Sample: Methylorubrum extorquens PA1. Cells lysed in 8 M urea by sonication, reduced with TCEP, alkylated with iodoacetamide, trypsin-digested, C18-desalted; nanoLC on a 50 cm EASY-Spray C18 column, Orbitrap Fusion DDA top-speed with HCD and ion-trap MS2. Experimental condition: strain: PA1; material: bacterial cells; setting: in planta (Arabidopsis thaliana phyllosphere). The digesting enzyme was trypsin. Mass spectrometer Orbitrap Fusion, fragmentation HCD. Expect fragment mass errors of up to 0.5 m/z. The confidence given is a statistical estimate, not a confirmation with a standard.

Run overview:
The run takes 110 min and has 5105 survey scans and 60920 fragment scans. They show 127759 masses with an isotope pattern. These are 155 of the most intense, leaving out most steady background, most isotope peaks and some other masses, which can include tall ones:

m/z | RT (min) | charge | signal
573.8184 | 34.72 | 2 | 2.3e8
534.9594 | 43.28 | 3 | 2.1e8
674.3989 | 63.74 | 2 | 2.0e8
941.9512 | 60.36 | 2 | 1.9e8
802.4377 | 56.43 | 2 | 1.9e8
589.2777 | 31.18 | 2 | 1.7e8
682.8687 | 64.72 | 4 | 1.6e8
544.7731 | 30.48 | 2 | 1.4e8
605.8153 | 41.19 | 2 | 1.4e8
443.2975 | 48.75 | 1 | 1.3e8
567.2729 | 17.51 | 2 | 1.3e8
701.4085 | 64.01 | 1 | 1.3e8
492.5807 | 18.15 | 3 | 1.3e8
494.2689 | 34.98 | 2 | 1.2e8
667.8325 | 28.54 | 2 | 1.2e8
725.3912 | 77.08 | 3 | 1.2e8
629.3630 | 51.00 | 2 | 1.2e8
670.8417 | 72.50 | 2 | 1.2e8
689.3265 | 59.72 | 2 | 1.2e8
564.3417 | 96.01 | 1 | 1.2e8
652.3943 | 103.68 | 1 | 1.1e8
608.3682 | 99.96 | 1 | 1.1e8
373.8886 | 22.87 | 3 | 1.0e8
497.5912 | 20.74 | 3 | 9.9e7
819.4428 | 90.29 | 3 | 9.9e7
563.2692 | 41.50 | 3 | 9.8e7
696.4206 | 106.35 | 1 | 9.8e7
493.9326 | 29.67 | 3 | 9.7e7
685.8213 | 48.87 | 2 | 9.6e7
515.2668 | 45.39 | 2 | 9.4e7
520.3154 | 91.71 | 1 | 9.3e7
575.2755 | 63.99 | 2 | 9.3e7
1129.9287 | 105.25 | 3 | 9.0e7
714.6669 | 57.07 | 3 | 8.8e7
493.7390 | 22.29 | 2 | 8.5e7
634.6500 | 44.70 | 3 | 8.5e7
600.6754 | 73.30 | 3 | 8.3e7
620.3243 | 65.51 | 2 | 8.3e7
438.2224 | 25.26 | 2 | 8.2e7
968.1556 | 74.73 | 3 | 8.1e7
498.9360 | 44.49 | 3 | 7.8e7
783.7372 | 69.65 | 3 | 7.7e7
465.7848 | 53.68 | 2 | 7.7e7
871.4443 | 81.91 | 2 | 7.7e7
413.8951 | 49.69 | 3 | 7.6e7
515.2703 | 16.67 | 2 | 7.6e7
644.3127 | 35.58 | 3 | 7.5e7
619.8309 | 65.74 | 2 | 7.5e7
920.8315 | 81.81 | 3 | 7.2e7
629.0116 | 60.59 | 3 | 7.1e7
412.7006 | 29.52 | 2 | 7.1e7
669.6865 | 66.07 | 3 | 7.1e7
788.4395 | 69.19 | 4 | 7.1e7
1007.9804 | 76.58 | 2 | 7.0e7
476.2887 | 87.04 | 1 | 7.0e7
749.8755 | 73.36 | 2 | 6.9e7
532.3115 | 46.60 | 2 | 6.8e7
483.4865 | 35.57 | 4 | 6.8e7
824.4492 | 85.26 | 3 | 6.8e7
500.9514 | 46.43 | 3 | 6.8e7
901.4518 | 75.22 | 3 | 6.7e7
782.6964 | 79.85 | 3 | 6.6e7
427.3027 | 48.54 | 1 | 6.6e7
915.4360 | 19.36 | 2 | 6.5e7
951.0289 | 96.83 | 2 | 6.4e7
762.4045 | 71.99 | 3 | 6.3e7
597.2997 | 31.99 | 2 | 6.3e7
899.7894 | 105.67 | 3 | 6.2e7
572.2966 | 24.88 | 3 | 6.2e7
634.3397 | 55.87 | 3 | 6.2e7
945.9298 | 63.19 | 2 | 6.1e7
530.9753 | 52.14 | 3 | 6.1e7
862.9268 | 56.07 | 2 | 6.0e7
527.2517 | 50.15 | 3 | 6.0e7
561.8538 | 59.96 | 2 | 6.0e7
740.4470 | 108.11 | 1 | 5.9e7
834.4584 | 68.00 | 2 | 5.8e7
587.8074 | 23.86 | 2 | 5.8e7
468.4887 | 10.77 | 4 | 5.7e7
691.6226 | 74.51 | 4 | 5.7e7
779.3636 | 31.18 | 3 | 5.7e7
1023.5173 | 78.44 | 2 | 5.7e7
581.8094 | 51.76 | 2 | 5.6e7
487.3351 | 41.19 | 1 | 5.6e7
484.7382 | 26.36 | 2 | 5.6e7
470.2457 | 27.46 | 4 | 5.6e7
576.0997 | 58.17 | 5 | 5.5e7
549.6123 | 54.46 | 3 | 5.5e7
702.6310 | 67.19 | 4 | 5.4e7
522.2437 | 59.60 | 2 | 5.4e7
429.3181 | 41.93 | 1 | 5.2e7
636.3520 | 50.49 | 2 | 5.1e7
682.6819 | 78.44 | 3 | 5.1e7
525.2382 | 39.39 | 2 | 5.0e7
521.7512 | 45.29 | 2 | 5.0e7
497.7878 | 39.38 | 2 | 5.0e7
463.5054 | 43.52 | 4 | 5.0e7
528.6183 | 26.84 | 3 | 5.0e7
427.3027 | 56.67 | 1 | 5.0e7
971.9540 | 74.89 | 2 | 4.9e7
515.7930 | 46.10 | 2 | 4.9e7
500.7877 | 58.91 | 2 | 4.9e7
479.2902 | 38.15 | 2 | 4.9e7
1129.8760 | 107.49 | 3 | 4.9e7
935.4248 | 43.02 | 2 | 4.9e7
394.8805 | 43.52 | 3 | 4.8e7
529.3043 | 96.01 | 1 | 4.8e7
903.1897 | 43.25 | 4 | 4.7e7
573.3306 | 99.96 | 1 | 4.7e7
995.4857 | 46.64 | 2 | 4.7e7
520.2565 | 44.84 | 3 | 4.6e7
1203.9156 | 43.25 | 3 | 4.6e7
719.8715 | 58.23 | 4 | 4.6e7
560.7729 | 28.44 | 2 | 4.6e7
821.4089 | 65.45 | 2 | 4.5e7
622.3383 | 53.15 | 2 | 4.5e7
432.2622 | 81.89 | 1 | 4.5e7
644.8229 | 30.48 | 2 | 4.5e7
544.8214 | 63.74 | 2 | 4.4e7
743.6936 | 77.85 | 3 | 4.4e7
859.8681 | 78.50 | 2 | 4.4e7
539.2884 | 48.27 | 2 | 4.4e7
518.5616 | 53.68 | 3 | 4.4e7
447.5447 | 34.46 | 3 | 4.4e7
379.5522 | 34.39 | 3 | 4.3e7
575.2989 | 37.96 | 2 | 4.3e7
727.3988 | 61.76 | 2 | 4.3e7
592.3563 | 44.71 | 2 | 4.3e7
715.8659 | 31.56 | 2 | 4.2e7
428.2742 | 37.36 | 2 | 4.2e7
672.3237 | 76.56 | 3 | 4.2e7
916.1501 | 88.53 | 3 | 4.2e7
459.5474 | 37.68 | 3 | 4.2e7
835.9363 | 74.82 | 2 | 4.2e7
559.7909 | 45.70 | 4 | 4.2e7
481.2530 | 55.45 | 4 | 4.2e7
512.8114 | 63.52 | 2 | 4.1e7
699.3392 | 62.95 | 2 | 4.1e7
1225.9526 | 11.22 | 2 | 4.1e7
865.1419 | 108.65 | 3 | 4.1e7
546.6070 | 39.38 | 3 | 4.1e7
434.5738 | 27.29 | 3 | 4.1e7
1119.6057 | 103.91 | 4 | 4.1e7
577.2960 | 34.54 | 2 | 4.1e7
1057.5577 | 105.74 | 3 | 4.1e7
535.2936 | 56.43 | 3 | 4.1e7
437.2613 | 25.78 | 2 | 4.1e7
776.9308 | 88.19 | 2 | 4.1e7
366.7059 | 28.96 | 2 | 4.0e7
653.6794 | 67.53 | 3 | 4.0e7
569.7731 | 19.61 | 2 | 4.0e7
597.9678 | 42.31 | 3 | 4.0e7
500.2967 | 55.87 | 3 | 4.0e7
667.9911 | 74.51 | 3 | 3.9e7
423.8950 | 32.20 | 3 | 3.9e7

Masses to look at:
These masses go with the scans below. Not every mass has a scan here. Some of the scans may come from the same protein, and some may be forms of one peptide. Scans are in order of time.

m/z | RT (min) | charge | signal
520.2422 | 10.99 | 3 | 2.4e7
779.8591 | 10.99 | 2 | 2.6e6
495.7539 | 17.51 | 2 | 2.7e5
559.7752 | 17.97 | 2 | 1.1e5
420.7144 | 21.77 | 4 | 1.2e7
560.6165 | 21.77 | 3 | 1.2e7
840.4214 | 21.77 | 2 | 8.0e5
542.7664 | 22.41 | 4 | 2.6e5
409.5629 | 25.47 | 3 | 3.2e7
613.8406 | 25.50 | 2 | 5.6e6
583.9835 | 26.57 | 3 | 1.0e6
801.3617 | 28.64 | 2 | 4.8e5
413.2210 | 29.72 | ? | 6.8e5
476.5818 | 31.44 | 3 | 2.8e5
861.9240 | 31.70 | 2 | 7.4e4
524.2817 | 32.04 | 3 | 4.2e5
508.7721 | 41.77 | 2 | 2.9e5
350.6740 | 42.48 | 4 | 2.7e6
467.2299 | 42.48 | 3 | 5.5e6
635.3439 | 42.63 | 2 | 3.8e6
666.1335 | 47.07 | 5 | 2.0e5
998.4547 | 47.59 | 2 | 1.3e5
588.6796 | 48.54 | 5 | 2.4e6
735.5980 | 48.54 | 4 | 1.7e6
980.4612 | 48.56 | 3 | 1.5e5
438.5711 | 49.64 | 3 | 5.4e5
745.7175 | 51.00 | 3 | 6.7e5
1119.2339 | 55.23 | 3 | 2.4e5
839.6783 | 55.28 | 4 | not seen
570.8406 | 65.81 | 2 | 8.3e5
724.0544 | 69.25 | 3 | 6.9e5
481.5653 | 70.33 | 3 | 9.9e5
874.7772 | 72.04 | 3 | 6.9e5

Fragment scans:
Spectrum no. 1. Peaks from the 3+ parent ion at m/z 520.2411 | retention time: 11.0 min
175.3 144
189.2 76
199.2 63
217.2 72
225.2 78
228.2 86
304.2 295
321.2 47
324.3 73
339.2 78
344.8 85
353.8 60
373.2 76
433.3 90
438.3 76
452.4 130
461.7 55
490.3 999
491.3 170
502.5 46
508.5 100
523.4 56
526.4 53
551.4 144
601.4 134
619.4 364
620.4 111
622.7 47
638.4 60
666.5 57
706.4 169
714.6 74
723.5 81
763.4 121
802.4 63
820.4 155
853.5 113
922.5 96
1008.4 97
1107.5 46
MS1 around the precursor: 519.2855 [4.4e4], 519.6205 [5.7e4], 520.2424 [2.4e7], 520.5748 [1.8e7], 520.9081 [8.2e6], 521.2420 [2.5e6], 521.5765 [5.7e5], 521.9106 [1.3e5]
Marked peaks: y(1)+ +R 175.3, y(2)+ +E 304.2, y(3)+ +E 433.3, y(3)++ 217.2, y(4)+ +G 490.3, y(5)+ +E 619.4, y(6)+ +S 706.4, y(6)++ 353.8, y(7)+ +G 763.4, y(8)+ +G 820.4, y(10)+ +ST 1008.4, y(11)+ +V 1107.5, y(12)++ +H 622.7, y(13)++ +S 666.5, y(14)++ +N 723.5, b(2)+ +LN 228.2, b(5)+ +SHV 551.4, b(6)+ +S 638.4, b(9)+ +TGG 853.5, y(5)-H2O+ 601.4, y(7)-H2O++ 373.2, y(8)-H2O+ 802.4, b(10)-H2O+ 922.5, b(11)-H2O++ 526.4, a(5)+ 523.4, b(4)+ or y(9)-H2O++ 452.4, y(4)+ M+1 491.3
Sequences that fit:
- LNSHVSTGGSEGEER (prob. 0.99)
Source protein: Uncharacterized protein (BK022_04905, A0A1S1PA94, Methylorubrum extorquens)

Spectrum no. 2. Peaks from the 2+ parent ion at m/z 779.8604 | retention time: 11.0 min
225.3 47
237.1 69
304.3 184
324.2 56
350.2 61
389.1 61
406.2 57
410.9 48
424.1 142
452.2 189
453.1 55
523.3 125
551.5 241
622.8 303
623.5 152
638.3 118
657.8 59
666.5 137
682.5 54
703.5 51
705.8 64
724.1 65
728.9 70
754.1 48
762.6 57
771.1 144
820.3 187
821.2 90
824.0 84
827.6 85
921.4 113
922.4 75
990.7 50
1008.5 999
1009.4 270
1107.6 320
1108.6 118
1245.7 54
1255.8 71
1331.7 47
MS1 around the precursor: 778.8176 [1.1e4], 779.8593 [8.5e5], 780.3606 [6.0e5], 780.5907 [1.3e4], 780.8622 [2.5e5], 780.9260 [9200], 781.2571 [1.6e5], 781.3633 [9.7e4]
Same neutral mass as scan 1, at another charge and at about the same time. Shared peaks include scan 1's b(5)+, b(6)+, y(2)+, y(8)+, y(10)+, y(11)+, y(12)++ and y(13)++.
Marked peaks: y(2)+ +ER 304.3, y(8)+ 820.3, y(8)++ 410.9, y(9)+ +T 921.4, y(10)+ +S 1008.5, y(11)+ +V 1107.6, y(12)++ +H 622.8, y(13)+ +S 1331.7, y(13)++ 666.5, b(4)+ 452.2, b(5)+ +V 551.5, b(6)+ +S 638.3, b(13)+ 1255.8, a(4)+ 424.1, a(5)+ 523.3, p-H2O++ 771.1, b(4)+ M+1 453.1, y(8)+ M+1 821.2, y(10)+ M+1 1009.4
Sequences that fit:
- LNSHVSTGGSEGEER (prob. 0.99)
Source protein: Uncharacterized protein (BK022_04905, A0A1S1PA94, Methylorubrum extorquens)

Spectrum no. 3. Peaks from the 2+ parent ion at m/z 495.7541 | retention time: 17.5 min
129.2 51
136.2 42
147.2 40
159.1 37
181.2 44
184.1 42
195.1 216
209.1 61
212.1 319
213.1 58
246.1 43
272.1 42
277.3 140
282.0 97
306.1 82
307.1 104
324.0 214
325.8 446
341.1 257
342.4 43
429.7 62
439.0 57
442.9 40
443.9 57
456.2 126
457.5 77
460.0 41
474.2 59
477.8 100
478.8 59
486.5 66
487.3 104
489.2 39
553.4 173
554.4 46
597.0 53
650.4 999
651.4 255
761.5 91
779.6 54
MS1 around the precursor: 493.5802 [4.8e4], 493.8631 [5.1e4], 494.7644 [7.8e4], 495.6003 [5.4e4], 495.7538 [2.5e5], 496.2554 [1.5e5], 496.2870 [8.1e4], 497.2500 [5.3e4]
Marked peaks: y(2)+ +PR 272.1, y(4)+ +PS 456.2, y(5)+ +P 553.4, y(5)++ 277.3, y(6)+ +P 650.4, y(6)++ 325.8, b(2)+ +NP 212.1, b(3)+ +E 341.1, b(2)-NH3+ 195.1, b(3)-NH3+ 324.0, a(2)+ 184.1, y(5)+ M+1 554.4, y(6)+ M+1 651.4
Sequences that fit:
- NPEPPPSPR (prob. 0.99)
Source protein: Chromosome partitioning protein ParA (KEC54_03885, A0AAX3WK28, Methylorubrum extorquens)

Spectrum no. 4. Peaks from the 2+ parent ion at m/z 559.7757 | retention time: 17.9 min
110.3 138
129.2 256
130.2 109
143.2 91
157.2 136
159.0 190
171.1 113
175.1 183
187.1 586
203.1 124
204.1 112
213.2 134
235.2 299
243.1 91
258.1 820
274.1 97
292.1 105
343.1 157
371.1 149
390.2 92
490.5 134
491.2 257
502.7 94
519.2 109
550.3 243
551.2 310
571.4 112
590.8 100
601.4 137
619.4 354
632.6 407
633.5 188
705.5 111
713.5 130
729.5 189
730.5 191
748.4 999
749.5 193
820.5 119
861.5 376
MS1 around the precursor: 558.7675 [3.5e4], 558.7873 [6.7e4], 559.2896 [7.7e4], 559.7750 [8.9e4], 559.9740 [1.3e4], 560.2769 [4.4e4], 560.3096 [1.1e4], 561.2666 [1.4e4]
Marked peaks: y(1)+ +R 175.1, y(3)+ +TN 390.2, y(4)+ +T 491.2, y(5)+ +Q 619.4, y(6)+ +E 748.4, y(7)+ +I 861.5, b(2)+ +DA 187.1, b(3)+ +A 258.1, b(4)+ +I 371.1, b(7)+ +EQT 729.5, y(1)-H2O+ 157.2, y(5)-H2O+ 601.4, a(2)+ 159.0, a(4)+ 343.1, y(6)+ M+1 749.5
Sequences that fit:
- DAAIEQTTNR (prob. 0.99)
Source protein: Chromosome partitioning protein ParA (KEC54_03885, A0AAX3WK28, Methylorubrum extorquens)

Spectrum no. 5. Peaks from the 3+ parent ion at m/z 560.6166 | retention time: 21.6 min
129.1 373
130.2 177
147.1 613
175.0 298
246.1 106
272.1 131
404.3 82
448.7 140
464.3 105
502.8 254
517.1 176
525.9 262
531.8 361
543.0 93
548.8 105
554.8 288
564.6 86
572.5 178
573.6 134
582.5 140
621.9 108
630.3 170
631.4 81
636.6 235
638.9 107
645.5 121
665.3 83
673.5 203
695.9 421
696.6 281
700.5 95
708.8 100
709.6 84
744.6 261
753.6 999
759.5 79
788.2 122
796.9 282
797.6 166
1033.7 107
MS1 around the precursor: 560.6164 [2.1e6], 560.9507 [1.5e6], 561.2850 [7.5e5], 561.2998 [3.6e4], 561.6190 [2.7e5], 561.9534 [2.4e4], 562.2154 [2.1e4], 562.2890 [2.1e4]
Marked peaks: y(1)+ +K 147.1, y(2)+ +V 246.1, y(4)+ +SA 404.3, y(6)+ +LL 630.3, y(7)+ +E 759.5, y(8)++ +H 448.7, y(9)+ +H 1033.7, y(11)++ +QQ 645.5, y(12)++ +T 695.9, y(12)+++ 464.3, y(13)++ +D 753.6, y(13)+++ 502.8, y(14)++ +S 796.9, y(14)+++ 531.8, b(2)+ +SS 175.0, b(9)++ 525.9, b(10)++ +L 582.5, b(11)++ +L 638.9, y(1)-H2O+ 129.1, b(3)-H2O+ 272.1, b(13)-H2O++ 708.8, y(5)+ or y(9)++ 517.1, p-H2O+++ 554.8, y(6)+ M+1 631.4
Sequences that fit:
- SSDTQQHHELLSAVK (prob. 0.99)
Source protein: Uncharacterized protein (BK022_04905, A0A1S1PA94, Methylorubrum extorquens)

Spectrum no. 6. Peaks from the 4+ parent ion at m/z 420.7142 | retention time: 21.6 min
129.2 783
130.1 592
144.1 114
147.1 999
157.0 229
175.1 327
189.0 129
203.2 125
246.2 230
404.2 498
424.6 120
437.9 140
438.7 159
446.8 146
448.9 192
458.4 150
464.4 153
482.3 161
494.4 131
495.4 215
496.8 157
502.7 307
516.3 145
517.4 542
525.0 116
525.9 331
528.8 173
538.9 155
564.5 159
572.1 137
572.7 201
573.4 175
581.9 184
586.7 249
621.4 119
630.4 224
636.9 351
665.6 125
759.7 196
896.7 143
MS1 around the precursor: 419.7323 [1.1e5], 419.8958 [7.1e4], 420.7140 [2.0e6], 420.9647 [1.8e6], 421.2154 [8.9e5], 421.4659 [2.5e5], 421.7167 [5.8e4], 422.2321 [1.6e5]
Same neutral mass as scan 5, at another charge and at about the same time. The peaks in common include that scan's b(9)++, y(1)+, y(2)+, y(4)+, y(6)+, y(8)++, y(12)+++ and y(13)+++.
Marked peaks: y(1)+ +K 147.1, y(2)+ +V 246.2, y(4)+ +SA 404.2, y(5)+ +L 517.4, y(6)+ +L 630.4, y(8)++ +HE 448.9, y(12)+++ 464.4, y(13)+++ +D 502.7, b(2)+ +SS 175.1, b(9)++ 525.9, y(1)-H2O+ 129.2, b(2)-H2O+ 157.0, b(10)-H2O++ 573.4
Sequences that fit:
- SSDTQQHHELLSAVK (prob. 0.99)
Source protein: Uncharacterized protein (BK022_04905, A0A1S1PA94, Methylorubrum extorquens)

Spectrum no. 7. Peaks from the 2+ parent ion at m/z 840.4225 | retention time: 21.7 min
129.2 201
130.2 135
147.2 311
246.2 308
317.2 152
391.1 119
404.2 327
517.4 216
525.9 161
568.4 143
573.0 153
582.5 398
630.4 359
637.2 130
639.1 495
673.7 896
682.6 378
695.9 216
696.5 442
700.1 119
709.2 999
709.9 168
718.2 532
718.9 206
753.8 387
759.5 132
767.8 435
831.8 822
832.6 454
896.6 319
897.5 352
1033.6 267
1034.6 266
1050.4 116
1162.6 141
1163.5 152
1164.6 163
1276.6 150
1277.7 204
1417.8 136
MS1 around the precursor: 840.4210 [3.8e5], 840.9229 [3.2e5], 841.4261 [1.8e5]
The same neutral mass as scan 5, in a different charge state and at about the same time. The peaks in common include that scan's b(11)++, y(2)+, y(4)+, y(6)+, y(7)+, y(9)+, y(12)++ and y(13)++.
Marked peaks: y(2)+ +VK 246.2, y(3)+ +A 317.2, y(4)+ +S 404.2, y(5)+ +L 517.4, y(6)+ +L 630.4, y(7)+ +E 759.5, y(8)+ +H 896.6, y(9)+ +H 1033.6, y(12)++ +TQQ 695.9, y(13)++ +D 753.8, b(4)+ 391.1, b(9)+ 1050.4, b(9)++ 525.9, b(10)+ +L 1163.5, b(10)++ 582.5, b(11)+ +L 1276.6, b(11)++ 639.1, b(12)++ +S 682.6, y(1)-H2O+ 129.2, b(13)-NH3+ 1417.8, y(1)+ or a(2)+ 147.2, p-H2O++ 831.8
Sequences that fit:
- SSDTQQHHELLSAVK (prob. 0.99)
Source protein: Uncharacterized protein (BK022_04905, A0A1S1PA94, Methylorubrum extorquens)

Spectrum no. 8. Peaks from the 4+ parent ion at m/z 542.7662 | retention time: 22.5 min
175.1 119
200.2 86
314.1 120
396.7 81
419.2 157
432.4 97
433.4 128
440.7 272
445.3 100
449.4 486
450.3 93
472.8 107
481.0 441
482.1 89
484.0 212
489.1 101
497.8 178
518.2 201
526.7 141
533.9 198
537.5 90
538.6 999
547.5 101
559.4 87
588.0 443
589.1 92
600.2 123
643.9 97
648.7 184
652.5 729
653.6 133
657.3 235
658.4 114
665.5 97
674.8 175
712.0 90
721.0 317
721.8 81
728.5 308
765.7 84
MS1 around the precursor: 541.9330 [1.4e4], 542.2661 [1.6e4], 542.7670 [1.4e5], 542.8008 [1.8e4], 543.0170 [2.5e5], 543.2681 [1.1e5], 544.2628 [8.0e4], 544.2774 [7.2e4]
Marked peaks: y(1)+ +R 175.1, y(8)++ 472.8, y(9)++ +E 537.5, y(10)++ +T 588.0, y(11)++ +E 652.5, y(12)++ +H 721.0, y(12)+++ 481.0, b(5)+ 600.2, b(6)+ +Q 728.5, b(7)++ +H 433.4, b(8)++ +E 497.8, b(17)+++ 665.5, p-H2O++++ 538.6
Sequences that fit:
- ERNEAQHETELSALRNDR (prob. 0.99)
Source protein: Chromosome partitioning protein ParA (KEC54_03885, A0AAX3WK28, Methylorubrum extorquens)

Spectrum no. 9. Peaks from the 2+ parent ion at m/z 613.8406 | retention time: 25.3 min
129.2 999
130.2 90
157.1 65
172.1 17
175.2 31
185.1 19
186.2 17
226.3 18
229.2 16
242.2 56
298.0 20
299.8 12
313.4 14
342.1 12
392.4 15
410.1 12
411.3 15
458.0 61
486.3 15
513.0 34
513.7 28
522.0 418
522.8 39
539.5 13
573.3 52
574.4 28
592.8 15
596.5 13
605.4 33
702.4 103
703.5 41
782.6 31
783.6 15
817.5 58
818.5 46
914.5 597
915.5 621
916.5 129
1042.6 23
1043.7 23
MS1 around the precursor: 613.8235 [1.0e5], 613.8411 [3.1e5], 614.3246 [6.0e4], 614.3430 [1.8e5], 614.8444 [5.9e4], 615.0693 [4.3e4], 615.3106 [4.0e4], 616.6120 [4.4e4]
Marked peaks: y(1)+ +R 175.2, y(5)+ 573.3, y(6)+ +E 702.4, y(7)+ +D 817.5, y(8)+ +P 914.5, y(8)++ 458.0, y(9)+ +K 1042.6, y(9)++ 522.0, b(2)+ +AL 185.1, y(9)-H2O++ 513.0, y(6)+ M+1 703.5
Sequences that fit:
- ALKPDESPTLR (prob. 0.99)
Source protein: Uncharacterized protein (BK022_04905, A0A1S1PA94, Methylorubrum extorquens)

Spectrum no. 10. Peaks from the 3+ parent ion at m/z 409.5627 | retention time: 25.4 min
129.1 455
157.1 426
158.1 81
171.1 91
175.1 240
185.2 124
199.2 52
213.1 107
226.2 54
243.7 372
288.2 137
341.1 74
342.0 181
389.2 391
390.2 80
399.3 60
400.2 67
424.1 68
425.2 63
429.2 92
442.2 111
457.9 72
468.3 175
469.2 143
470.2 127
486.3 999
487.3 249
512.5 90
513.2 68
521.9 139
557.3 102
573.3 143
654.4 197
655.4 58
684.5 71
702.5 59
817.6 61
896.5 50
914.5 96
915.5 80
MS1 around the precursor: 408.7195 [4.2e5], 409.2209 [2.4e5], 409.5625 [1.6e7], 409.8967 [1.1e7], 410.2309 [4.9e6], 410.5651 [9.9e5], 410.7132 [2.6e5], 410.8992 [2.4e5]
Same neutral mass as scan 9, at another charge and at about the same time. Shared peaks include scan 9's b(2)+, y(1)+, y(5)+, y(6)+, y(7)+, y(8)+, y(8)++ and y(9)++.
Marked peaks: y(1)+ +R 175.1, y(2)+ +L 288.2, y(3)+ +T 389.2, y(4)+ +P 486.3, y(4)++ 243.7, y(5)+ +S 573.3, y(6)+ +E 702.5, y(7)+ +D 817.6, y(8)+ +P 914.5, y(8)++ 457.9, y(9)++ +K 521.9, b(2)+ +AL 185.2, b(6)+ 654.4, y(4)-H2O+ 468.3, y(7)-H2O++ 400.2, y(8)-H2O+ 896.5, y(3)+ M+1 390.2, y(4)+ M+1 487.3, b(6)+ M+1 655.4
Sequences that fit:
- ALKPDESPTLR (prob. 0.99)
Source protein: Uncharacterized protein (BK022_04905, A0A1S1PA94, Methylorubrum extorquens)

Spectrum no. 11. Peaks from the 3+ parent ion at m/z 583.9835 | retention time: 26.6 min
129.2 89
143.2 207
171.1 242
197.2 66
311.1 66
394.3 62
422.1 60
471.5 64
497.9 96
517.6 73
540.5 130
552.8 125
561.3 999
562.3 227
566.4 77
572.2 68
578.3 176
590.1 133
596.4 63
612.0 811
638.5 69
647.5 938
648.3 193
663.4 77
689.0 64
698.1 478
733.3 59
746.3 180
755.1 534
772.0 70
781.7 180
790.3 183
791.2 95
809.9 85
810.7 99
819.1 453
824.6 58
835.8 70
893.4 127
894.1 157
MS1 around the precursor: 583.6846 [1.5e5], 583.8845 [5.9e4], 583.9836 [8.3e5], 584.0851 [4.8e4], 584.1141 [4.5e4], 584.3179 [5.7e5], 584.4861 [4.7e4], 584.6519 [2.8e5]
Marked peaks: y(5)+ 596.4, y(11)++ 561.3, y(12)++ +T 612.0, y(13)++ +A 647.5, y(14)++ +T 698.1, y(15)++ +N 755.1, y(16)++ +A 790.3, y(17)++ +G 819.1, b(2)+ +LG 171.1, y(13)-H2O++ 638.5, y(14)-H2O++ 689.0, y(17)-H2O++ 809.9, a(2)+ 143.2, y(11)-NH3++ or y(11)-H2O++ 552.8, y(7)+ or y(16)-H2O++ 781.7
Sequences that fit:
- LGANTATPTAANAPARPR (prob. 0.99)
Source protein: Uncharacterized protein (KEC54_16480, A0AAX3WAP3, Methylorubrum extorquens)

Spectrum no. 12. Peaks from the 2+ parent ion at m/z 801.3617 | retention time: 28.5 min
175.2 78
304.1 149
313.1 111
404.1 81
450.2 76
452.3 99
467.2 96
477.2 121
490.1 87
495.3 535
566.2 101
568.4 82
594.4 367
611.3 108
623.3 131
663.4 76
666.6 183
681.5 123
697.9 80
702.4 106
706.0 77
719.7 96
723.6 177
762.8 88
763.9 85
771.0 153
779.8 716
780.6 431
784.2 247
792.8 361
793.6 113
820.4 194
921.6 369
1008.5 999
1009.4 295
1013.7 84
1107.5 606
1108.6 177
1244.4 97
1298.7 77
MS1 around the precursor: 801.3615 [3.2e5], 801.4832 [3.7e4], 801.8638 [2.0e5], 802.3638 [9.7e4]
Relative to scan 2, this peptide measures about 43.00 Da heavier. Recurring here: scan 2's y(2)+, y(8)+, y(9)+, y(10)+, y(11)+ and y(13)++. Shifted by that mass: that scan's b(4)+ to 495.3, b(5)+ to 594.4, b(6)+ to 681.5, b(13)+ to 1298.7.
Marked peaks: y(1)+ +R 175.2, y(2)+ +E 304.1, y(8)+ 820.4, y(9)+ +T 921.6, y(10)+ +S 1008.5, y(11)+ +V 1107.5, y(13)++ +SH 666.6, y(14)++ +N 723.6, b(4)+ 495.3, b(5)+ +V 594.4, b(6)+ +S 681.5, b(13)+ 1298.7, y(9)-H2O++ 452.3, b(4)-H2O+ 477.2, b(6)-H2O+ 663.4, a(4)+ 467.2, p-H2O++ 792.8, y(10)+ M+1 1009.4, y(11)+ M+1 1108.6
Sequences that fit:
- (carb)-LNSHVSTGGSEGEER (prob. 0.90)
Source protein: Uncharacterized protein (BK022_04905, A0A1S1PA94, Methylorubrum extorquens)

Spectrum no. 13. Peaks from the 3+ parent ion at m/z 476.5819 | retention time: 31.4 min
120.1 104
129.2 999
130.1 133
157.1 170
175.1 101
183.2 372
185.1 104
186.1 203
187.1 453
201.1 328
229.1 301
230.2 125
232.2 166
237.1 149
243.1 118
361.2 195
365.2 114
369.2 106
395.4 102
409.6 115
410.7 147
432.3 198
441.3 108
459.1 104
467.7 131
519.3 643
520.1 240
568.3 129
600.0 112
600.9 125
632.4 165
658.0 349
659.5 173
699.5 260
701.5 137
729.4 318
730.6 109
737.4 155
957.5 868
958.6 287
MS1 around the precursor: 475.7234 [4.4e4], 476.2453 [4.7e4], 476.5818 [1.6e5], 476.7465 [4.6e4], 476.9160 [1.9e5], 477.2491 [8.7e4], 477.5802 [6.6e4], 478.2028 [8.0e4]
Marked peaks: y(1)+ +R 175.1, y(2)+ +G 232.2, y(3)+ +E 361.2, y(4)+ +A 432.3, y(5)+ +S 519.3, y(6)+ +L 632.4, y(7)+ +P 729.4, y(7)++ 365.2, y(9)+ +PM 957.5, y(13)++ 658.0, b(2)+ +LD 229.1, b(6)+ 568.3, b(7)+ +M 699.5, y(1)-H2O+ 157.1, a(2)+ 201.1, y(5)+ M+1 520.1, y(7)+ M+1 730.6, y(9)+ M+1 958.6
Sequences that fit:
- LDGGKPMPLSAEGR (prob. 0.99)
Source protein: Uncharacterized protein (KEC54_16480, A0AAX3WAP3, Methylorubrum extorquens)

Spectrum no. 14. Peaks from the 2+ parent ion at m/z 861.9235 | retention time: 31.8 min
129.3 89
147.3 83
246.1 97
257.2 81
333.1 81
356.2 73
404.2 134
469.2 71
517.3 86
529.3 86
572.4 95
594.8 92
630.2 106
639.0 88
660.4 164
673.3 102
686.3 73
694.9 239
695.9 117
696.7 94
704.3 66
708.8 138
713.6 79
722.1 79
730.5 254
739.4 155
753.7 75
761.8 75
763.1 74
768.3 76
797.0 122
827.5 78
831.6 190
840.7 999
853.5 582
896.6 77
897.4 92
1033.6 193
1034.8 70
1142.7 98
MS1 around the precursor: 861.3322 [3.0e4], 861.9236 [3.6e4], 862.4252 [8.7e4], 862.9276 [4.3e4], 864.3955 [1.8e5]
Against scan 7, this peptide measures about 43.00 Da heavier. Shared peaks include scan 7's y(2)+, y(4)+, y(5)+, y(6)+, y(8)+, y(9)+ and y(13)++. Moved by the same mass, divided by the ion's charge: that scan's b(11)++ to 660.4.
Marked peaks: y(1)+ +K 147.3, y(2)+ +V 246.1, y(4)+ +SA 404.2, y(5)+ +L 517.3, y(6)+ +L 630.2, y(8)+ +HE 896.6, y(9)+ +H 1033.6, y(13)++ 753.7, y(14)++ +S 797.0, b(3)+ +(carb)-SSD 333.1, b(7)+ 827.5, b(11)++ 660.4, b(13)++ +SA 739.4, y(10)-H2O++ 572.4, b(6)-NH3+ 673.3, y(9)+ M+1 1034.8
Sequences that fit:
- (carb)-SSDTQQHHELLSAVK (prob. 0.85)
Source protein: Uncharacterized protein (BK022_04905, A0A1S1PA94, Methylorubrum extorquens)

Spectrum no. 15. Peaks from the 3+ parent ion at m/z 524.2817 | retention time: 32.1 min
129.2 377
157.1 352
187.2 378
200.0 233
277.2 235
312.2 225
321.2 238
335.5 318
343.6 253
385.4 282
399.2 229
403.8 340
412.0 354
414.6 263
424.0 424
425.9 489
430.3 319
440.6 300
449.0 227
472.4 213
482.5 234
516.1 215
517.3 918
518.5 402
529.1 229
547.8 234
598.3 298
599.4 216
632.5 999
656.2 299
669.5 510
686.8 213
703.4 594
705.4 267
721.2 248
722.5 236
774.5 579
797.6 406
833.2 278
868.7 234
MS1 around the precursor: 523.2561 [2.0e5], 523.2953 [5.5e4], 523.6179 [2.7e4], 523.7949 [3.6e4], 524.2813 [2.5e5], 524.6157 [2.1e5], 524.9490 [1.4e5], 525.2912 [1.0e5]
Marked peaks: y(4)+ 430.3, y(5)+ +S 517.3, y(6)+ +D 632.5, y(7)+ +A 703.4, y(8)+ +A 774.5, b(5)+ 598.3, b(6)+ +A 669.5, b(6)++ 335.5, b(7)+ +Q 797.6, b(7)++ 399.2, b(8)+ +A 868.7, b(8)-H2O++ 425.9, a(2)+ or y(1)-H2O+ 157.1
Sequences that fit:
- ALRQEAQAADSALAR (prob. 0.99)
Source protein: Chromosome partitioning protein ParA (KEC54_03885, A0AAX3WK28, Methylorubrum extorquens)

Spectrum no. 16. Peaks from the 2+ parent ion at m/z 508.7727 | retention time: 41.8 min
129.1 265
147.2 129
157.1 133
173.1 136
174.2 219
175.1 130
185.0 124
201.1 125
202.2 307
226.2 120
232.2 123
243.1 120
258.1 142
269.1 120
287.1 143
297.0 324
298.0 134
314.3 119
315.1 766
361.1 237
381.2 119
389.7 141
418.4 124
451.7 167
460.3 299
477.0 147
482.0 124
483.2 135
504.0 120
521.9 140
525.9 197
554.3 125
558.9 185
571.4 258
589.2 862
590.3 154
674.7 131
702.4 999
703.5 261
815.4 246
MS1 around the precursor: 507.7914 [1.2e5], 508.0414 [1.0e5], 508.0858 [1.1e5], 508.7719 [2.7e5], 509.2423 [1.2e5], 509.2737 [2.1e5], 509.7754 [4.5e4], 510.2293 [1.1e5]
Marked peaks: y(1)+ +R 175.1, y(2)+ +G 232.2, y(3)+ +E 361.1, y(4)+ +V 460.3, y(5)+ +E 589.2, y(6)+ +L 702.4, y(7)+ +L 815.4, y(8)++ +S 451.7, b(2)+ +NS 202.2, b(3)+ +L 315.1, y(1)-H2O+ 157.1, b(2)-NH3+ 185.0, b(3)-H2O+ 297.0, a(2)+ 174.2, a(3)+ 287.1, y(5)+ M+1 590.3, y(6)+ M+1 703.5
Sequences that fit:
- NSLLEVEGR (prob. 0.99)
Source protein: Chromosome partitioning protein ParA (KEC54_03885, A0AAX3WK28, Methylorubrum extorquens)

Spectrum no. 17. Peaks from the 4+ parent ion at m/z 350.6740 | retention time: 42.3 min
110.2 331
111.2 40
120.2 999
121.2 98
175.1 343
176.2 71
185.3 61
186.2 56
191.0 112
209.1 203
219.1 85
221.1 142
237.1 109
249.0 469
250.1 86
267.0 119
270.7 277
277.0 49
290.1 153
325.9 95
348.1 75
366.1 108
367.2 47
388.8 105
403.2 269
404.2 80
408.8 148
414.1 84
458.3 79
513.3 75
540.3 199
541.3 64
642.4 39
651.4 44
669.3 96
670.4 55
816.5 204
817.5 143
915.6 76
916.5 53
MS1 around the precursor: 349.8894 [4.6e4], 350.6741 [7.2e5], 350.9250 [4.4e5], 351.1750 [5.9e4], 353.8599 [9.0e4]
Marked peaks: y(1)+ +R 175.1, y(2)+ +D 290.1, y(3)+ +L 403.2, y(4)+ +H 540.3, y(4)++ 270.7, y(5)+ +E 669.3, y(6)+ +F 816.5, y(6)++ 408.8, y(7)+ +V 915.6, y(7)++ 458.3, b(2)+ +AF 219.1, b(3)+ +E 348.1, b(6)++ +HVF 366.1, y(5)-H2O+ 651.4, a(2)+ 191.0, Imm-H 110.2, Imm-F 120.2, y(3)+ M+1 404.2, y(4)+ M+1 541.3, y(5)+ M+1 670.4, y(7)+ M+1 916.5
Sequences that fit:
- AFEHVFEHLDR (prob. 0.99)
Source protein: Uncharacterized protein (BK022_04905, A0A1S1PA94, Methylorubrum extorquens)

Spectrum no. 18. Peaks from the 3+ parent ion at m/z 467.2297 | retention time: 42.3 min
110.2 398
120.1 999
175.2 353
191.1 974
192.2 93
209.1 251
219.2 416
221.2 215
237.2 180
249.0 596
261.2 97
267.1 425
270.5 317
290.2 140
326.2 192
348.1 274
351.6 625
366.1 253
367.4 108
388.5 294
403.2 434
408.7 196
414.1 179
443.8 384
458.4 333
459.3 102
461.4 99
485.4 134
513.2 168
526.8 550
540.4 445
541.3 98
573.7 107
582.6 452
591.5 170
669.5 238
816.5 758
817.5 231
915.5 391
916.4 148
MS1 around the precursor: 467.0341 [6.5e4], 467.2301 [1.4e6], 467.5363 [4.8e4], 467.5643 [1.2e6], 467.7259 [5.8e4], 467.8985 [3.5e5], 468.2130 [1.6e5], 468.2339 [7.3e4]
Same neutral mass as scan 17, at another charge and at about the same time. The peaks in common include that scan's y(2)+, y(3)+, y(4)+, y(5)+, y(6)+, y(6)++, y(7)+ and y(7)++.
Marked peaks: y(1)+ +R 175.2, y(2)+ +D 290.2, y(3)+ +L 403.2, y(4)+ +H 540.4, y(5)+ +E 669.5, y(6)+ +F 816.5, y(6)++ 408.7, y(7)+ +V 915.5, y(7)++ 458.4, y(8)++ +H 526.8, y(8)+++ 351.6, y(9)++ +E 591.5, y(10)+++ +F 443.8, b(2)+ +AF 219.2, b(3)+ +E 348.1, b(6)++ +HVF 366.1, y(5)-H2O++ 326.2, a(2)+ 191.1, p-H2O+++ 461.4, Imm-H 110.2, Imm-F 120.1, y(4)+ M+1 541.3, y(6)+ M+1 817.5, y(7)+ M+1 916.4
Sequences that fit:
- AFEHVFEHLDR (prob. 0.99)
Source protein: Uncharacterized protein (BK022_04905, A0A1S1PA94, Methylorubrum extorquens)

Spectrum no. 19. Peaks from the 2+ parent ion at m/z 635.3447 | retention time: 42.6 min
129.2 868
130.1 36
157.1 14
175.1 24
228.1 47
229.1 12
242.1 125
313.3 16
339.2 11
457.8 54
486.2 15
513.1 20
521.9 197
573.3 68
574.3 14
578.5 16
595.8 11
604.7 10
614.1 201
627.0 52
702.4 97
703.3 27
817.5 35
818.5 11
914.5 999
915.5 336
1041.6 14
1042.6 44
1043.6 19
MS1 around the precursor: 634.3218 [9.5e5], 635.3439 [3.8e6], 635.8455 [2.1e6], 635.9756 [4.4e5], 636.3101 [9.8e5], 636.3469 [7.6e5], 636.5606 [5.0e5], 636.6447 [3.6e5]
Compared with scan 9, the neutral mass is about 43.01 Da heavier. Shared peaks include that scan's y(1)+, y(5)+, y(6)+, y(7)+, y(8)+, y(8)++, y(9)+ and y(9)++. Shifted by that mass: scan 9's b(2)+ to 228.1.
Marked peaks: y(1)+ +R 175.1, y(5)+ 573.3, y(6)+ +E 702.4, y(7)+ +D 817.5, y(8)+ +P 914.5, y(8)++ 457.8, y(9)+ +K 1042.6, y(9)++ 521.9, b(2)+ +(carb)-AL 228.1, y(1)-H2O+ 157.1, b(3)-NH3+ 339.2, y(5)+ M+1 574.3, y(6)+ M+1 703.3, y(7)+ M+1 818.5, y(8)+ M+1 915.5, y(9)+ M+1 1043.6
Sequences that fit:
- (carb)-ALKPDESPTLR (prob. 0.80)
Source protein: Uncharacterized protein (BK022_04905, A0A1S1PA94, Methylorubrum extorquens), if the peptide is right

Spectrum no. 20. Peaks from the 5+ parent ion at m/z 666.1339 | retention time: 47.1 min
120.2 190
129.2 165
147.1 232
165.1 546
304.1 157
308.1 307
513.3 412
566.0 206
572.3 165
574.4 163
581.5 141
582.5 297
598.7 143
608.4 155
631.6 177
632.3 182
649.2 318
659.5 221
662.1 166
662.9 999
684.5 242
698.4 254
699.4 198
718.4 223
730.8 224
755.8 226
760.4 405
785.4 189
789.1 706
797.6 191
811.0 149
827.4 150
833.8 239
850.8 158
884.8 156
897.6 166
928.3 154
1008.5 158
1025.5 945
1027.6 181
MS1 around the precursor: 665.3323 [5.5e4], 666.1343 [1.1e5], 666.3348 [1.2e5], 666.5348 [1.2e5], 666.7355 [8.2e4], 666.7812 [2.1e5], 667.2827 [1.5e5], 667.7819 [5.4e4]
Marked peaks: y(5)+ 574.4, y(13)++ 698.4, y(16)++ +AAQ 833.8, y(17)++ +K 897.6, y(17)+++ 598.7, y(20)+++ +SAV 684.5, b(10)++ 582.5, y(15)-H2O++ 789.1, a(2)+ 147.1, b(23)+++ or y(15)++ 797.6, p-H2O^5 662.9, Imm-F 120.2
Sequences that fit:
- SSDTQQHHELLSAVKAAQGTQDGSFEKAVTR (prob. 0.90)
Source protein: Uncharacterized protein (BK022_04905, A0A1S1PA94, Methylorubrum extorquens)

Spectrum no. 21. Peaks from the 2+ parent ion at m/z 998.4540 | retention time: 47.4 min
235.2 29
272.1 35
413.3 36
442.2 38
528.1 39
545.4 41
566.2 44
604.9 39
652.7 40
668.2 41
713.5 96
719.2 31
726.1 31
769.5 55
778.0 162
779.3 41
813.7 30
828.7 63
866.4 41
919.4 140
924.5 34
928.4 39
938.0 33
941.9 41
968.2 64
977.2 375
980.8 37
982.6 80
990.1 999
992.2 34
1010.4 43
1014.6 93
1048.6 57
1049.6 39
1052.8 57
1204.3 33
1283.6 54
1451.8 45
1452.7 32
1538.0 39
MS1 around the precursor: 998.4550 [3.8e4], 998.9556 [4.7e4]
Marked peaks: no assignments
Sequences that fit: no reliable match

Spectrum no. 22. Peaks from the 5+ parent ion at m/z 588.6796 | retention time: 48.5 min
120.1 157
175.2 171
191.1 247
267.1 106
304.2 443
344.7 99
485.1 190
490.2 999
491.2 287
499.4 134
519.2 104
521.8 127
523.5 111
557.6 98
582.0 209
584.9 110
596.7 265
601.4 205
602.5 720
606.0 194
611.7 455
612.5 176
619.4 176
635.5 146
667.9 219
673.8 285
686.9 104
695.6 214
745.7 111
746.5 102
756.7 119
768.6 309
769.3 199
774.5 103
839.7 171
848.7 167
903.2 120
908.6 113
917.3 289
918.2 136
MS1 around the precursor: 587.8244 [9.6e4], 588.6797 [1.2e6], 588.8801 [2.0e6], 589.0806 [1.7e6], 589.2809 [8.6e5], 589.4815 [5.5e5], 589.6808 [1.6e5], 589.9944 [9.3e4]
Against scan 1, the neutral mass is about 1380.66 Da heavier. Shared peaks include scan 1's y(1)+, y(2)+, y(4)+ and y(5)+.
Marked peaks: y(1)+ +R 175.2, y(2)+ +E 304.2, y(4)+ +GE 490.2, y(5)+ +E 619.4, b(4)+ 485.1, b(8)++ 499.4, b(14)++ 848.7, b(15)++ +H 917.3, b(15)+++ 611.7, b(20)+++ 745.7, a(2)+ 191.1, Imm-F 120.1, y(4)+ M+1 491.2
Sequences that fit:
- AFEHVFEHLDRLNSHVSTGGSEGEER (prob. 0.90)
Source protein: Uncharacterized protein (BK022_04905, A0A1S1PA94, Methylorubrum extorquens)

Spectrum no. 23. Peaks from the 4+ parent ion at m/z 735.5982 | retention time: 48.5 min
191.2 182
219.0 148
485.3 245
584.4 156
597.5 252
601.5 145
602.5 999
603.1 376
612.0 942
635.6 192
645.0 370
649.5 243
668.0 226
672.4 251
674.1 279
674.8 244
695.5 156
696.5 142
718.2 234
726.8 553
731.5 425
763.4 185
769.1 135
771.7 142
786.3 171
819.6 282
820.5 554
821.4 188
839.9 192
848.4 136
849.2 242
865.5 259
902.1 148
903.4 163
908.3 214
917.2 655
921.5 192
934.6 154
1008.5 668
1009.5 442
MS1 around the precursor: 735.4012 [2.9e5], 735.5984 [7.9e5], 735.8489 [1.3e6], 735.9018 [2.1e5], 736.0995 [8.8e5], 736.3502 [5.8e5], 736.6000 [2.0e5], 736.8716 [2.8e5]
The same neutral mass as scan 22, in a different charge state and at about the same time. Recurring here: scan 22's b(4)+, b(15)++ and b(15)+++.
Marked peaks: y(7)+ 763.4, y(8)+ +G 820.5, y(9)+ +T 921.5, y(10)+ +S 1008.5, y(21)+++ 786.3, b(4)+ 485.3, b(5)+ +V 584.4, b(15)++ 917.2, b(15)+++ 612.0, b(16)+++ +V 645.0, b(17)+++ +S 674.1, b(19)+++ +TG 726.8, y(5)-H2O+ 601.5, y(9)-H2O+ 903.4, a(2)+ 191.2, y(8)+ M+1 821.4, y(10)+ M+1 1009.5
Sequences that fit:
- AFEHVFEHLDRLNSHVSTGGSEGEER (prob. 0.90)
Source protein: Uncharacterized protein (BK022_04905, A0A1S1PA94, Methylorubrum extorquens)

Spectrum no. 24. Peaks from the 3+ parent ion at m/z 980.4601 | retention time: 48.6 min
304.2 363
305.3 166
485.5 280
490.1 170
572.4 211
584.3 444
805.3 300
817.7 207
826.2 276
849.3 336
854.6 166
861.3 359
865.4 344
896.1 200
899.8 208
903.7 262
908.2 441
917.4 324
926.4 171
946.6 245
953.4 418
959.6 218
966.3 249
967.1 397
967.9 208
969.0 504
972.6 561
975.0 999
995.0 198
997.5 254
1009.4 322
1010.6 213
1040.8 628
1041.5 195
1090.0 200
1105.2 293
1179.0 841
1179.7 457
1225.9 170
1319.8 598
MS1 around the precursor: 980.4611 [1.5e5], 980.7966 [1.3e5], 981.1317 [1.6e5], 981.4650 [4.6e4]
The same neutral mass as scan 22, at another charge and at about the same time. Shared peaks include scan 22's b(4)+, b(15)++, y(2)+ and y(4)+.
Marked peaks: y(2)+ +ER 304.2, y(4)+ +GE 490.1, y(16)+++ 572.4, y(19)++ +HLD 1040.8, y(20)++ +E 1105.2, y(21)++ +F 1179.0, b(4)+ 485.5, b(5)+ +V 584.3, b(8)+ +FEH 997.5, b(13)++ 805.3, b(15)++ +SH 917.4, b(16)++ +V 966.3, b(22)++ 1225.9, b(22)+++ 817.7, b(15)-H2O++ or y(24)+++ 908.2
Sequences that fit:
- AFEHVFEHLDRLNSHVSTGGSEGEER (prob. 0.90)
Source protein: Uncharacterized protein (BK022_04905, A0A1S1PA94, Methylorubrum extorquens)

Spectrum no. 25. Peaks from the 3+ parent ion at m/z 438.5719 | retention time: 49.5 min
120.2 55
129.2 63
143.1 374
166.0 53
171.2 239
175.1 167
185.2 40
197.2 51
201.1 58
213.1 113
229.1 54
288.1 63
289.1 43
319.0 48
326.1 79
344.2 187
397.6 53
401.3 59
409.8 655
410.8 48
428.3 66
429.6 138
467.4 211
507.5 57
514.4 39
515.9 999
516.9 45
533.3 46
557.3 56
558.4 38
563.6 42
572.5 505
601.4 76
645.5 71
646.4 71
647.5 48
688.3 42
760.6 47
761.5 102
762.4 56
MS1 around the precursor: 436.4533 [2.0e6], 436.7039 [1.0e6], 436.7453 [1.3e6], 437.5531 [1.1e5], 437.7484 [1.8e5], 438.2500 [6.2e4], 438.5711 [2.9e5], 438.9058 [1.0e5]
Marked peaks: y(1)+ +R 175.1, y(7)++ 409.8, y(8)++ +D 467.4, y(9)++ +P 515.9, y(10)++ +L 572.5, b(2)+ +AV 171.2, y(4)-NH3+ 428.3, y(5)-NH3+ 557.3, a(2)+ 143.1, y(6)-H2O++ or y(9)+++ 344.2
Sequences that fit:
- AVLPDLMEGGRR (prob. 0.99)
Source protein: Chromosome partitioning protein ParA (KEC54_03885, A0AAX3WK28, Methylorubrum extorquens)

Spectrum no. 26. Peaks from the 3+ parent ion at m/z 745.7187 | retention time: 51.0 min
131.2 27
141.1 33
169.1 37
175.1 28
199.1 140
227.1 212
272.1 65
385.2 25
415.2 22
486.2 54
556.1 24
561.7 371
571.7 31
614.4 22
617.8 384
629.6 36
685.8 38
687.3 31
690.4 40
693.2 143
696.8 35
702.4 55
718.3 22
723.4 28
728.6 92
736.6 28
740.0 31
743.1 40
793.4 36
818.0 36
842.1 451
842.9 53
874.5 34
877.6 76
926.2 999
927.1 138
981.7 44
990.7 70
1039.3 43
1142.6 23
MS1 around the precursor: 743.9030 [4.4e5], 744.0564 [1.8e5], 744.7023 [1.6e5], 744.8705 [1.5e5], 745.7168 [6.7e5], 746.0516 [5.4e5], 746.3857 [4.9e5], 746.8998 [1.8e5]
Marked peaks: y(1)+ +R 175.1, y(10)+ 1142.6, y(10)++ 571.7, y(11)++ +D 629.6, y(12)++ +L 685.8, y(13)++ +N 743.1, y(14)++ +T 793.4, y(15)++ +P 842.1, y(15)+++ 561.7, y(16)++ +A 877.6, y(17)++ +P 926.2, y(17)+++ 617.8, y(18)++ +E 990.7, y(19)++ +P 1039.3, y(19)+++ 693.2, b(4)+ 385.2, b(2)-H2O+ 141.1, p-H2O+++ 740.0
Sequences that fit:
- SAPEPAPTNLDAIGQRDEVVR (prob. 0.99)
Source protein: Chromosome partitioning protein ParA (KEC54_03885, A0AAX3WK28, Methylorubrum extorquens)

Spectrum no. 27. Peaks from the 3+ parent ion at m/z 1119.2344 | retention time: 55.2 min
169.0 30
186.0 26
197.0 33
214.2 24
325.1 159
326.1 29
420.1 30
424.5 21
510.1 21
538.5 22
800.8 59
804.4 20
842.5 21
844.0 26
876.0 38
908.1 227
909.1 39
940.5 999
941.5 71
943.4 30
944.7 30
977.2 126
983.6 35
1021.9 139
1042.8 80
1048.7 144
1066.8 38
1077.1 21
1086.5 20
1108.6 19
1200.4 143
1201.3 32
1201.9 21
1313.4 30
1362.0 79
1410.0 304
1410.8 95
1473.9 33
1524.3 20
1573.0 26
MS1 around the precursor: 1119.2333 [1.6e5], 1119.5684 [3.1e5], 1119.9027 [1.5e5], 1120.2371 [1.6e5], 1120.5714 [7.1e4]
Marked peaks: y(10)+ 1108.6, y(19)++ 944.7, y(21)++ +PG 1021.9, y(22)++ +E 1086.5, y(24)++ +PM 1200.4, y(27)+++ +PPQ 908.1, y(28)++ +P 1410.0, y(29)++ +Q 1473.9, y(31)+++ +PV 1048.7, b(2)+ +NV 214.2, b(5)+ +PVQ 538.5, y(22)-H2O++ 1077.1, b(2)-NH3+ 197.0, a(2)+ 186.0, y(28)+++ or b(9)-NH3+ 940.5, y(29)-H2O+++ or y(29)-NH3+++ 977.2
Sequences that fit:
- NVPVQPPPQPMEPGAPAPGEGAETRPSVPAQPR (prob. 0.90)
Source protein: Uncharacterized protein (KEC54_16480, A0AAX3WAP3, Methylorubrum extorquens)

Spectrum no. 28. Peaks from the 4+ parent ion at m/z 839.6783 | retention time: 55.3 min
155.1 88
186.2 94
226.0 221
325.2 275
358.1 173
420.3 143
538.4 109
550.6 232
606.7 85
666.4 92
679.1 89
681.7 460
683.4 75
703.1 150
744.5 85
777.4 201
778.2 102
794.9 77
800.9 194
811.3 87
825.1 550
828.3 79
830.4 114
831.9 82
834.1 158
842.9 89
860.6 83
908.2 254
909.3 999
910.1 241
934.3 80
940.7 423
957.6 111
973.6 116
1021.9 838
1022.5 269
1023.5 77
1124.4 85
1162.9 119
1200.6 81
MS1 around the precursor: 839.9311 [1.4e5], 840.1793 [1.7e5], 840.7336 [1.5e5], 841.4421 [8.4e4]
The same neutral mass as scan 27, at another charge and at about the same time. Shared peaks include scan 27's b(5)+, y(21)++ and y(24)++.
Marked peaks: y(13)++ 683.4, y(16)++ +PGE 825.1, y(16)+++ 550.6, y(17)++ +A 860.6, y(18)++ +P 909.3, y(18)+++ 606.7, y(21)++ +PGA 1021.9, y(21)+++ 681.7, y(24)++ +PME 1200.6, b(5)+ 538.4, b(9)+ 957.6, b(23)++ 1124.4, a(2)+ 186.2
Sequences that fit:
- NVPVQPPPQPMEPGAPAPGEGAETRPSVPAQPR (prob. 0.90)
Source protein: Uncharacterized protein (KEC54_16480, A0AAX3WAP3, Methylorubrum extorquens)

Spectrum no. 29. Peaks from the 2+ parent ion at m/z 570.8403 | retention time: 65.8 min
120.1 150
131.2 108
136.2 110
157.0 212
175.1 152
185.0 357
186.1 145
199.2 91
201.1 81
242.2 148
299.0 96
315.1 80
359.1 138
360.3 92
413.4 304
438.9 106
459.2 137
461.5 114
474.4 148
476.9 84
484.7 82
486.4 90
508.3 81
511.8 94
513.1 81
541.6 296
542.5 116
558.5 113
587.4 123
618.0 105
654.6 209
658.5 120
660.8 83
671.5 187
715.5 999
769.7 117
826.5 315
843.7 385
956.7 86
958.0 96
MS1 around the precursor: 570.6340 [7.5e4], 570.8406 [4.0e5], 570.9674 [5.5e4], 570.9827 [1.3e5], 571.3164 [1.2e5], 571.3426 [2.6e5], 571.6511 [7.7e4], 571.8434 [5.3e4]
Marked peaks: y(1)+ +R 175.1, y(3)+ +IA 359.1, y(4)+ +D 474.4, y(5)+ +L 587.4, y(6)+ +A 658.5, y(7)+ +G 715.5, y(8)+ +Q 843.7, y(9)+ +L 956.7, b(2)+ +AL 185.0, y(8)-NH3+ 826.5, y(8)-H2O++ 413.4, a(2)+ or y(1)-H2O+ 157.0
Sequences that fit:
- ALLQGALDIAR (prob. 0.99)
Source protein: Chromosome partitioning protein ParA (KEC54_03885, A0AAX3WK28, Methylorubrum extorquens)

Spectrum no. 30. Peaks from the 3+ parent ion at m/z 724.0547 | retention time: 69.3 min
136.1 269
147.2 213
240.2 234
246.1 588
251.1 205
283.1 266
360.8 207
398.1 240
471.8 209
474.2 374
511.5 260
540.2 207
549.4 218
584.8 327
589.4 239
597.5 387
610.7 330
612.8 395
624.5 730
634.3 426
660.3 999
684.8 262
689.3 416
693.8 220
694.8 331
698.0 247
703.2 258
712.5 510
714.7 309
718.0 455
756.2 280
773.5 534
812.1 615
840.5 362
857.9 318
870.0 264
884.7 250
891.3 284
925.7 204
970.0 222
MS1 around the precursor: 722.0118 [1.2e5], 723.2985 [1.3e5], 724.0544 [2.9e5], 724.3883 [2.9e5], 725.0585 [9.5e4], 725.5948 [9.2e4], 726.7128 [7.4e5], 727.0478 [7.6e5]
Marked peaks: y(2)+ +AR 246.1, y(4)+ +LD 474.2, y(5)+ +D 589.4, y(6)+ +A 660.3, y(7)+ +L 773.5, b(3)+ +RLQ 398.1, b(4)+ +L 511.5, b(5)+ +L 624.5, b(7)+ +SE 840.5, b(9)++ +EQ 549.4, b(10)++ +A 584.8, b(13)++ +TQL 756.2, b(9)-H2O++ 540.2, p-H2O+++ 718.0
Sequences that fit:
- RLQLLSEEQATQLADLDAR (prob. 0.99)
Source protein: Chromosome partitioning protein ParA (KEC54_03885, A0AAX3WK28, Methylorubrum extorquens)

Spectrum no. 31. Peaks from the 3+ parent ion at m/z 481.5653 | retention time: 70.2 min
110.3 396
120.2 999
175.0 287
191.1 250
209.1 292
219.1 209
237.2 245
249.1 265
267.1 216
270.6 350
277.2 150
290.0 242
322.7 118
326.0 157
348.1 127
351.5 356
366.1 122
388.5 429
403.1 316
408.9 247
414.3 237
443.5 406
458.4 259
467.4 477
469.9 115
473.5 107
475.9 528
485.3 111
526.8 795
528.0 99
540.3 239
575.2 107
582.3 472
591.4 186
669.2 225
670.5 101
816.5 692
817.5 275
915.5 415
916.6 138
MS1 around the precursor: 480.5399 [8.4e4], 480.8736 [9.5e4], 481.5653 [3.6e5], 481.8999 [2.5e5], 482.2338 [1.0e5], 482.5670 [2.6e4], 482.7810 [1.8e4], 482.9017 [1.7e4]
Against scan 18, the neutral mass is about 43.01 Da heavier. Recurring here: scan 18's y(5)+, y(6)+, y(6)++, y(7)+, y(7)++, y(8)++, y(8)+++ and y(9)++.
Marked peaks: y(1)+ +R 175.0, y(2)+ +D 290.0, y(3)+ +L 403.1, y(4)+ +H 540.3, y(4)++ 270.6, y(5)+ +E 669.2, y(6)+ +F 816.5, y(6)++ 408.9, y(7)+ +V 915.5, y(7)++ 458.4, y(8)++ +H 526.8, y(8)+++ 351.5, y(9)++ +E 591.4, y(10)+++ or b(7)-H2O++ 443.5, Imm-H 110.3, Imm-F 120.2, y(6)+ M+1 817.5, y(7)+ M+1 916.6
Sequences that fit:
- (carb)-AFEHVFEHLDR (prob. 0.70)
Source protein: Uncharacterized protein (BK022_04905, A0A1S1PA94, Methylorubrum extorquens), if the peptide is right

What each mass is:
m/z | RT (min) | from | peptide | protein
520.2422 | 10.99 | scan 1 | LNSHVSTGGSEGEER | Uncharacterized protein (A0A1S1PA94)
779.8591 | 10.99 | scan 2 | LNSHVSTGGSEGEER | Uncharacterized protein (A0A1S1PA94)
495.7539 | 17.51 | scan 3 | NPEPPPSPR | Chromosome partitioning protein ParA (A0AAX3WK28)
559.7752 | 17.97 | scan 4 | DAAIEQTTNR | Chromosome partitioning protein ParA (A0AAX3WK28)
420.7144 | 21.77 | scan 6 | SSDTQQHHELLSAVK | Uncharacterized protein (A0A1S1PA94)
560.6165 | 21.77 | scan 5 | SSDTQQHHELLSAVK | Uncharacterized protein (A0A1S1PA94)
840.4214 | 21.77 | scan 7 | SSDTQQHHELLSAVK | Uncharacterized protein (A0A1S1PA94)
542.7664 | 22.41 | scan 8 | ERNEAQHETELSALRNDR | Chromosome partitioning protein ParA (A0AAX3WK28)
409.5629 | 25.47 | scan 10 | ALKPDESPTLR | Uncharacterized protein (A0A1S1PA94)
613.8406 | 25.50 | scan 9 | ALKPDESPTLR | Uncharacterized protein (A0A1S1PA94)
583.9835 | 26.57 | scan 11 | LGANTATPTAANAPARPR | Uncharacterized protein (A0AAX3WAP3)
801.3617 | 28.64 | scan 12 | (carb)-LNSHVSTGGSEGEER | Uncharacterized protein (A0A1S1PA94)
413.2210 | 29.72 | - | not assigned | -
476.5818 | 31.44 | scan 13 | LDGGKPMPLSAEGR | Uncharacterized protein (A0AAX3WAP3)
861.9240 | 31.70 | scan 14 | (carb)-SSDTQQHHELLSAVK | Uncharacterized protein (A0A1S1PA94)
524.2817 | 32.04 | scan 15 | ALRQEAQAADSALAR | Chromosome partitioning protein ParA (A0AAX3WK28)
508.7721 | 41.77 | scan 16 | NSLLEVEGR | Chromosome partitioning protein ParA (A0AAX3WK28)
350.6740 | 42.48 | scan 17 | AFEHVFEHLDR | Uncharacterized protein (A0A1S1PA94)
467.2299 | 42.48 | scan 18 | AFEHVFEHLDR | Uncharacterized protein (A0A1S1PA94)
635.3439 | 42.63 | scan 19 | (carb)-ALKPDESPTLR (uncertain) | Uncharacterized protein (A0A1S1PA94), if the peptide is right
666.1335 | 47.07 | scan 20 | SSDTQQHHELLSAVKAAQGTQDGSFEKAVTR | Uncharacterized protein (A0A1S1PA94)
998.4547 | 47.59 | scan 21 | not assigned | -
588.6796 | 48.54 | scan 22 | AFEHVFEHLDRLNSHVSTGGSEGEER | Uncharacterized protein (A0A1S1PA94)
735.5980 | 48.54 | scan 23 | AFEHVFEHLDRLNSHVSTGGSEGEER | Uncharacterized protein (A0A1S1PA94)
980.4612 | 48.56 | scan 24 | AFEHVFEHLDRLNSHVSTGGSEGEER | Uncharacterized protein (A0A1S1PA94)
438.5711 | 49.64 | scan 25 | AVLPDLMEGGRR | Chromosome partitioning protein ParA (A0AAX3WK28)
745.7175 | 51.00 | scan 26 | SAPEPAPTNLDAIGQRDEVVR | Chromosome partitioning protein ParA (A0AAX3WK28)
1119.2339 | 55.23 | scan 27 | NVPVQPPPQPMEPGAPAPGEGAETRPSVPAQPR | Uncharacterized protein (A0AAX3WAP3)
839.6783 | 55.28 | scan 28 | NVPVQPPPQPMEPGAPAPGEGAETRPSVPAQPR | Uncharacterized protein (A0AAX3WAP3)
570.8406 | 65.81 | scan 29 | ALLQGALDIAR | Chromosome partitioning protein ParA (A0AAX3WK28)
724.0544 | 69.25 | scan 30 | RLQLLSEEQATQLADLDAR | Chromosome partitioning protein ParA (A0AAX3WK28)
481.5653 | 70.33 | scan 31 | (carb)-AFEHVFEHLDR (uncertain) | Uncharacterized protein (A0A1S1PA94), if the peptide is right
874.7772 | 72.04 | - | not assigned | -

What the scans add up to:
- Scans 1, 2, 5, 6, 7, 9, 10, 12, 14, 17, 18, 20, 22, 23 and 24: 6 peptides of Uncharacterized protein (BK022_04905, A0A1S1PA94, Methylorubrum extorquens). These scans cover residues 2-69 of its 69 residues. Scans 19 and 31 may belong here too.
- Scans 3, 4, 8, 15, 16, 25, 26, 29 and 30: 9 peptides of Chromosome partitioning protein ParA (KEC54_03885, A0AAX3WK28, Methylorubrum extorquens). These scans cover residues 27-35, 39-50, 53-73, 207-221, 233-260, 290-307, 402-411 and 452-462 of its 515 residues.
- Scans 11, 13, 27 and 28: 3 peptides of Uncharacterized protein (KEC54_16480, A0AAX3WAP3, Methylorubrum extorquens). These scans cover residues 78-110, 168-181 and 319-336 of its 358 residues.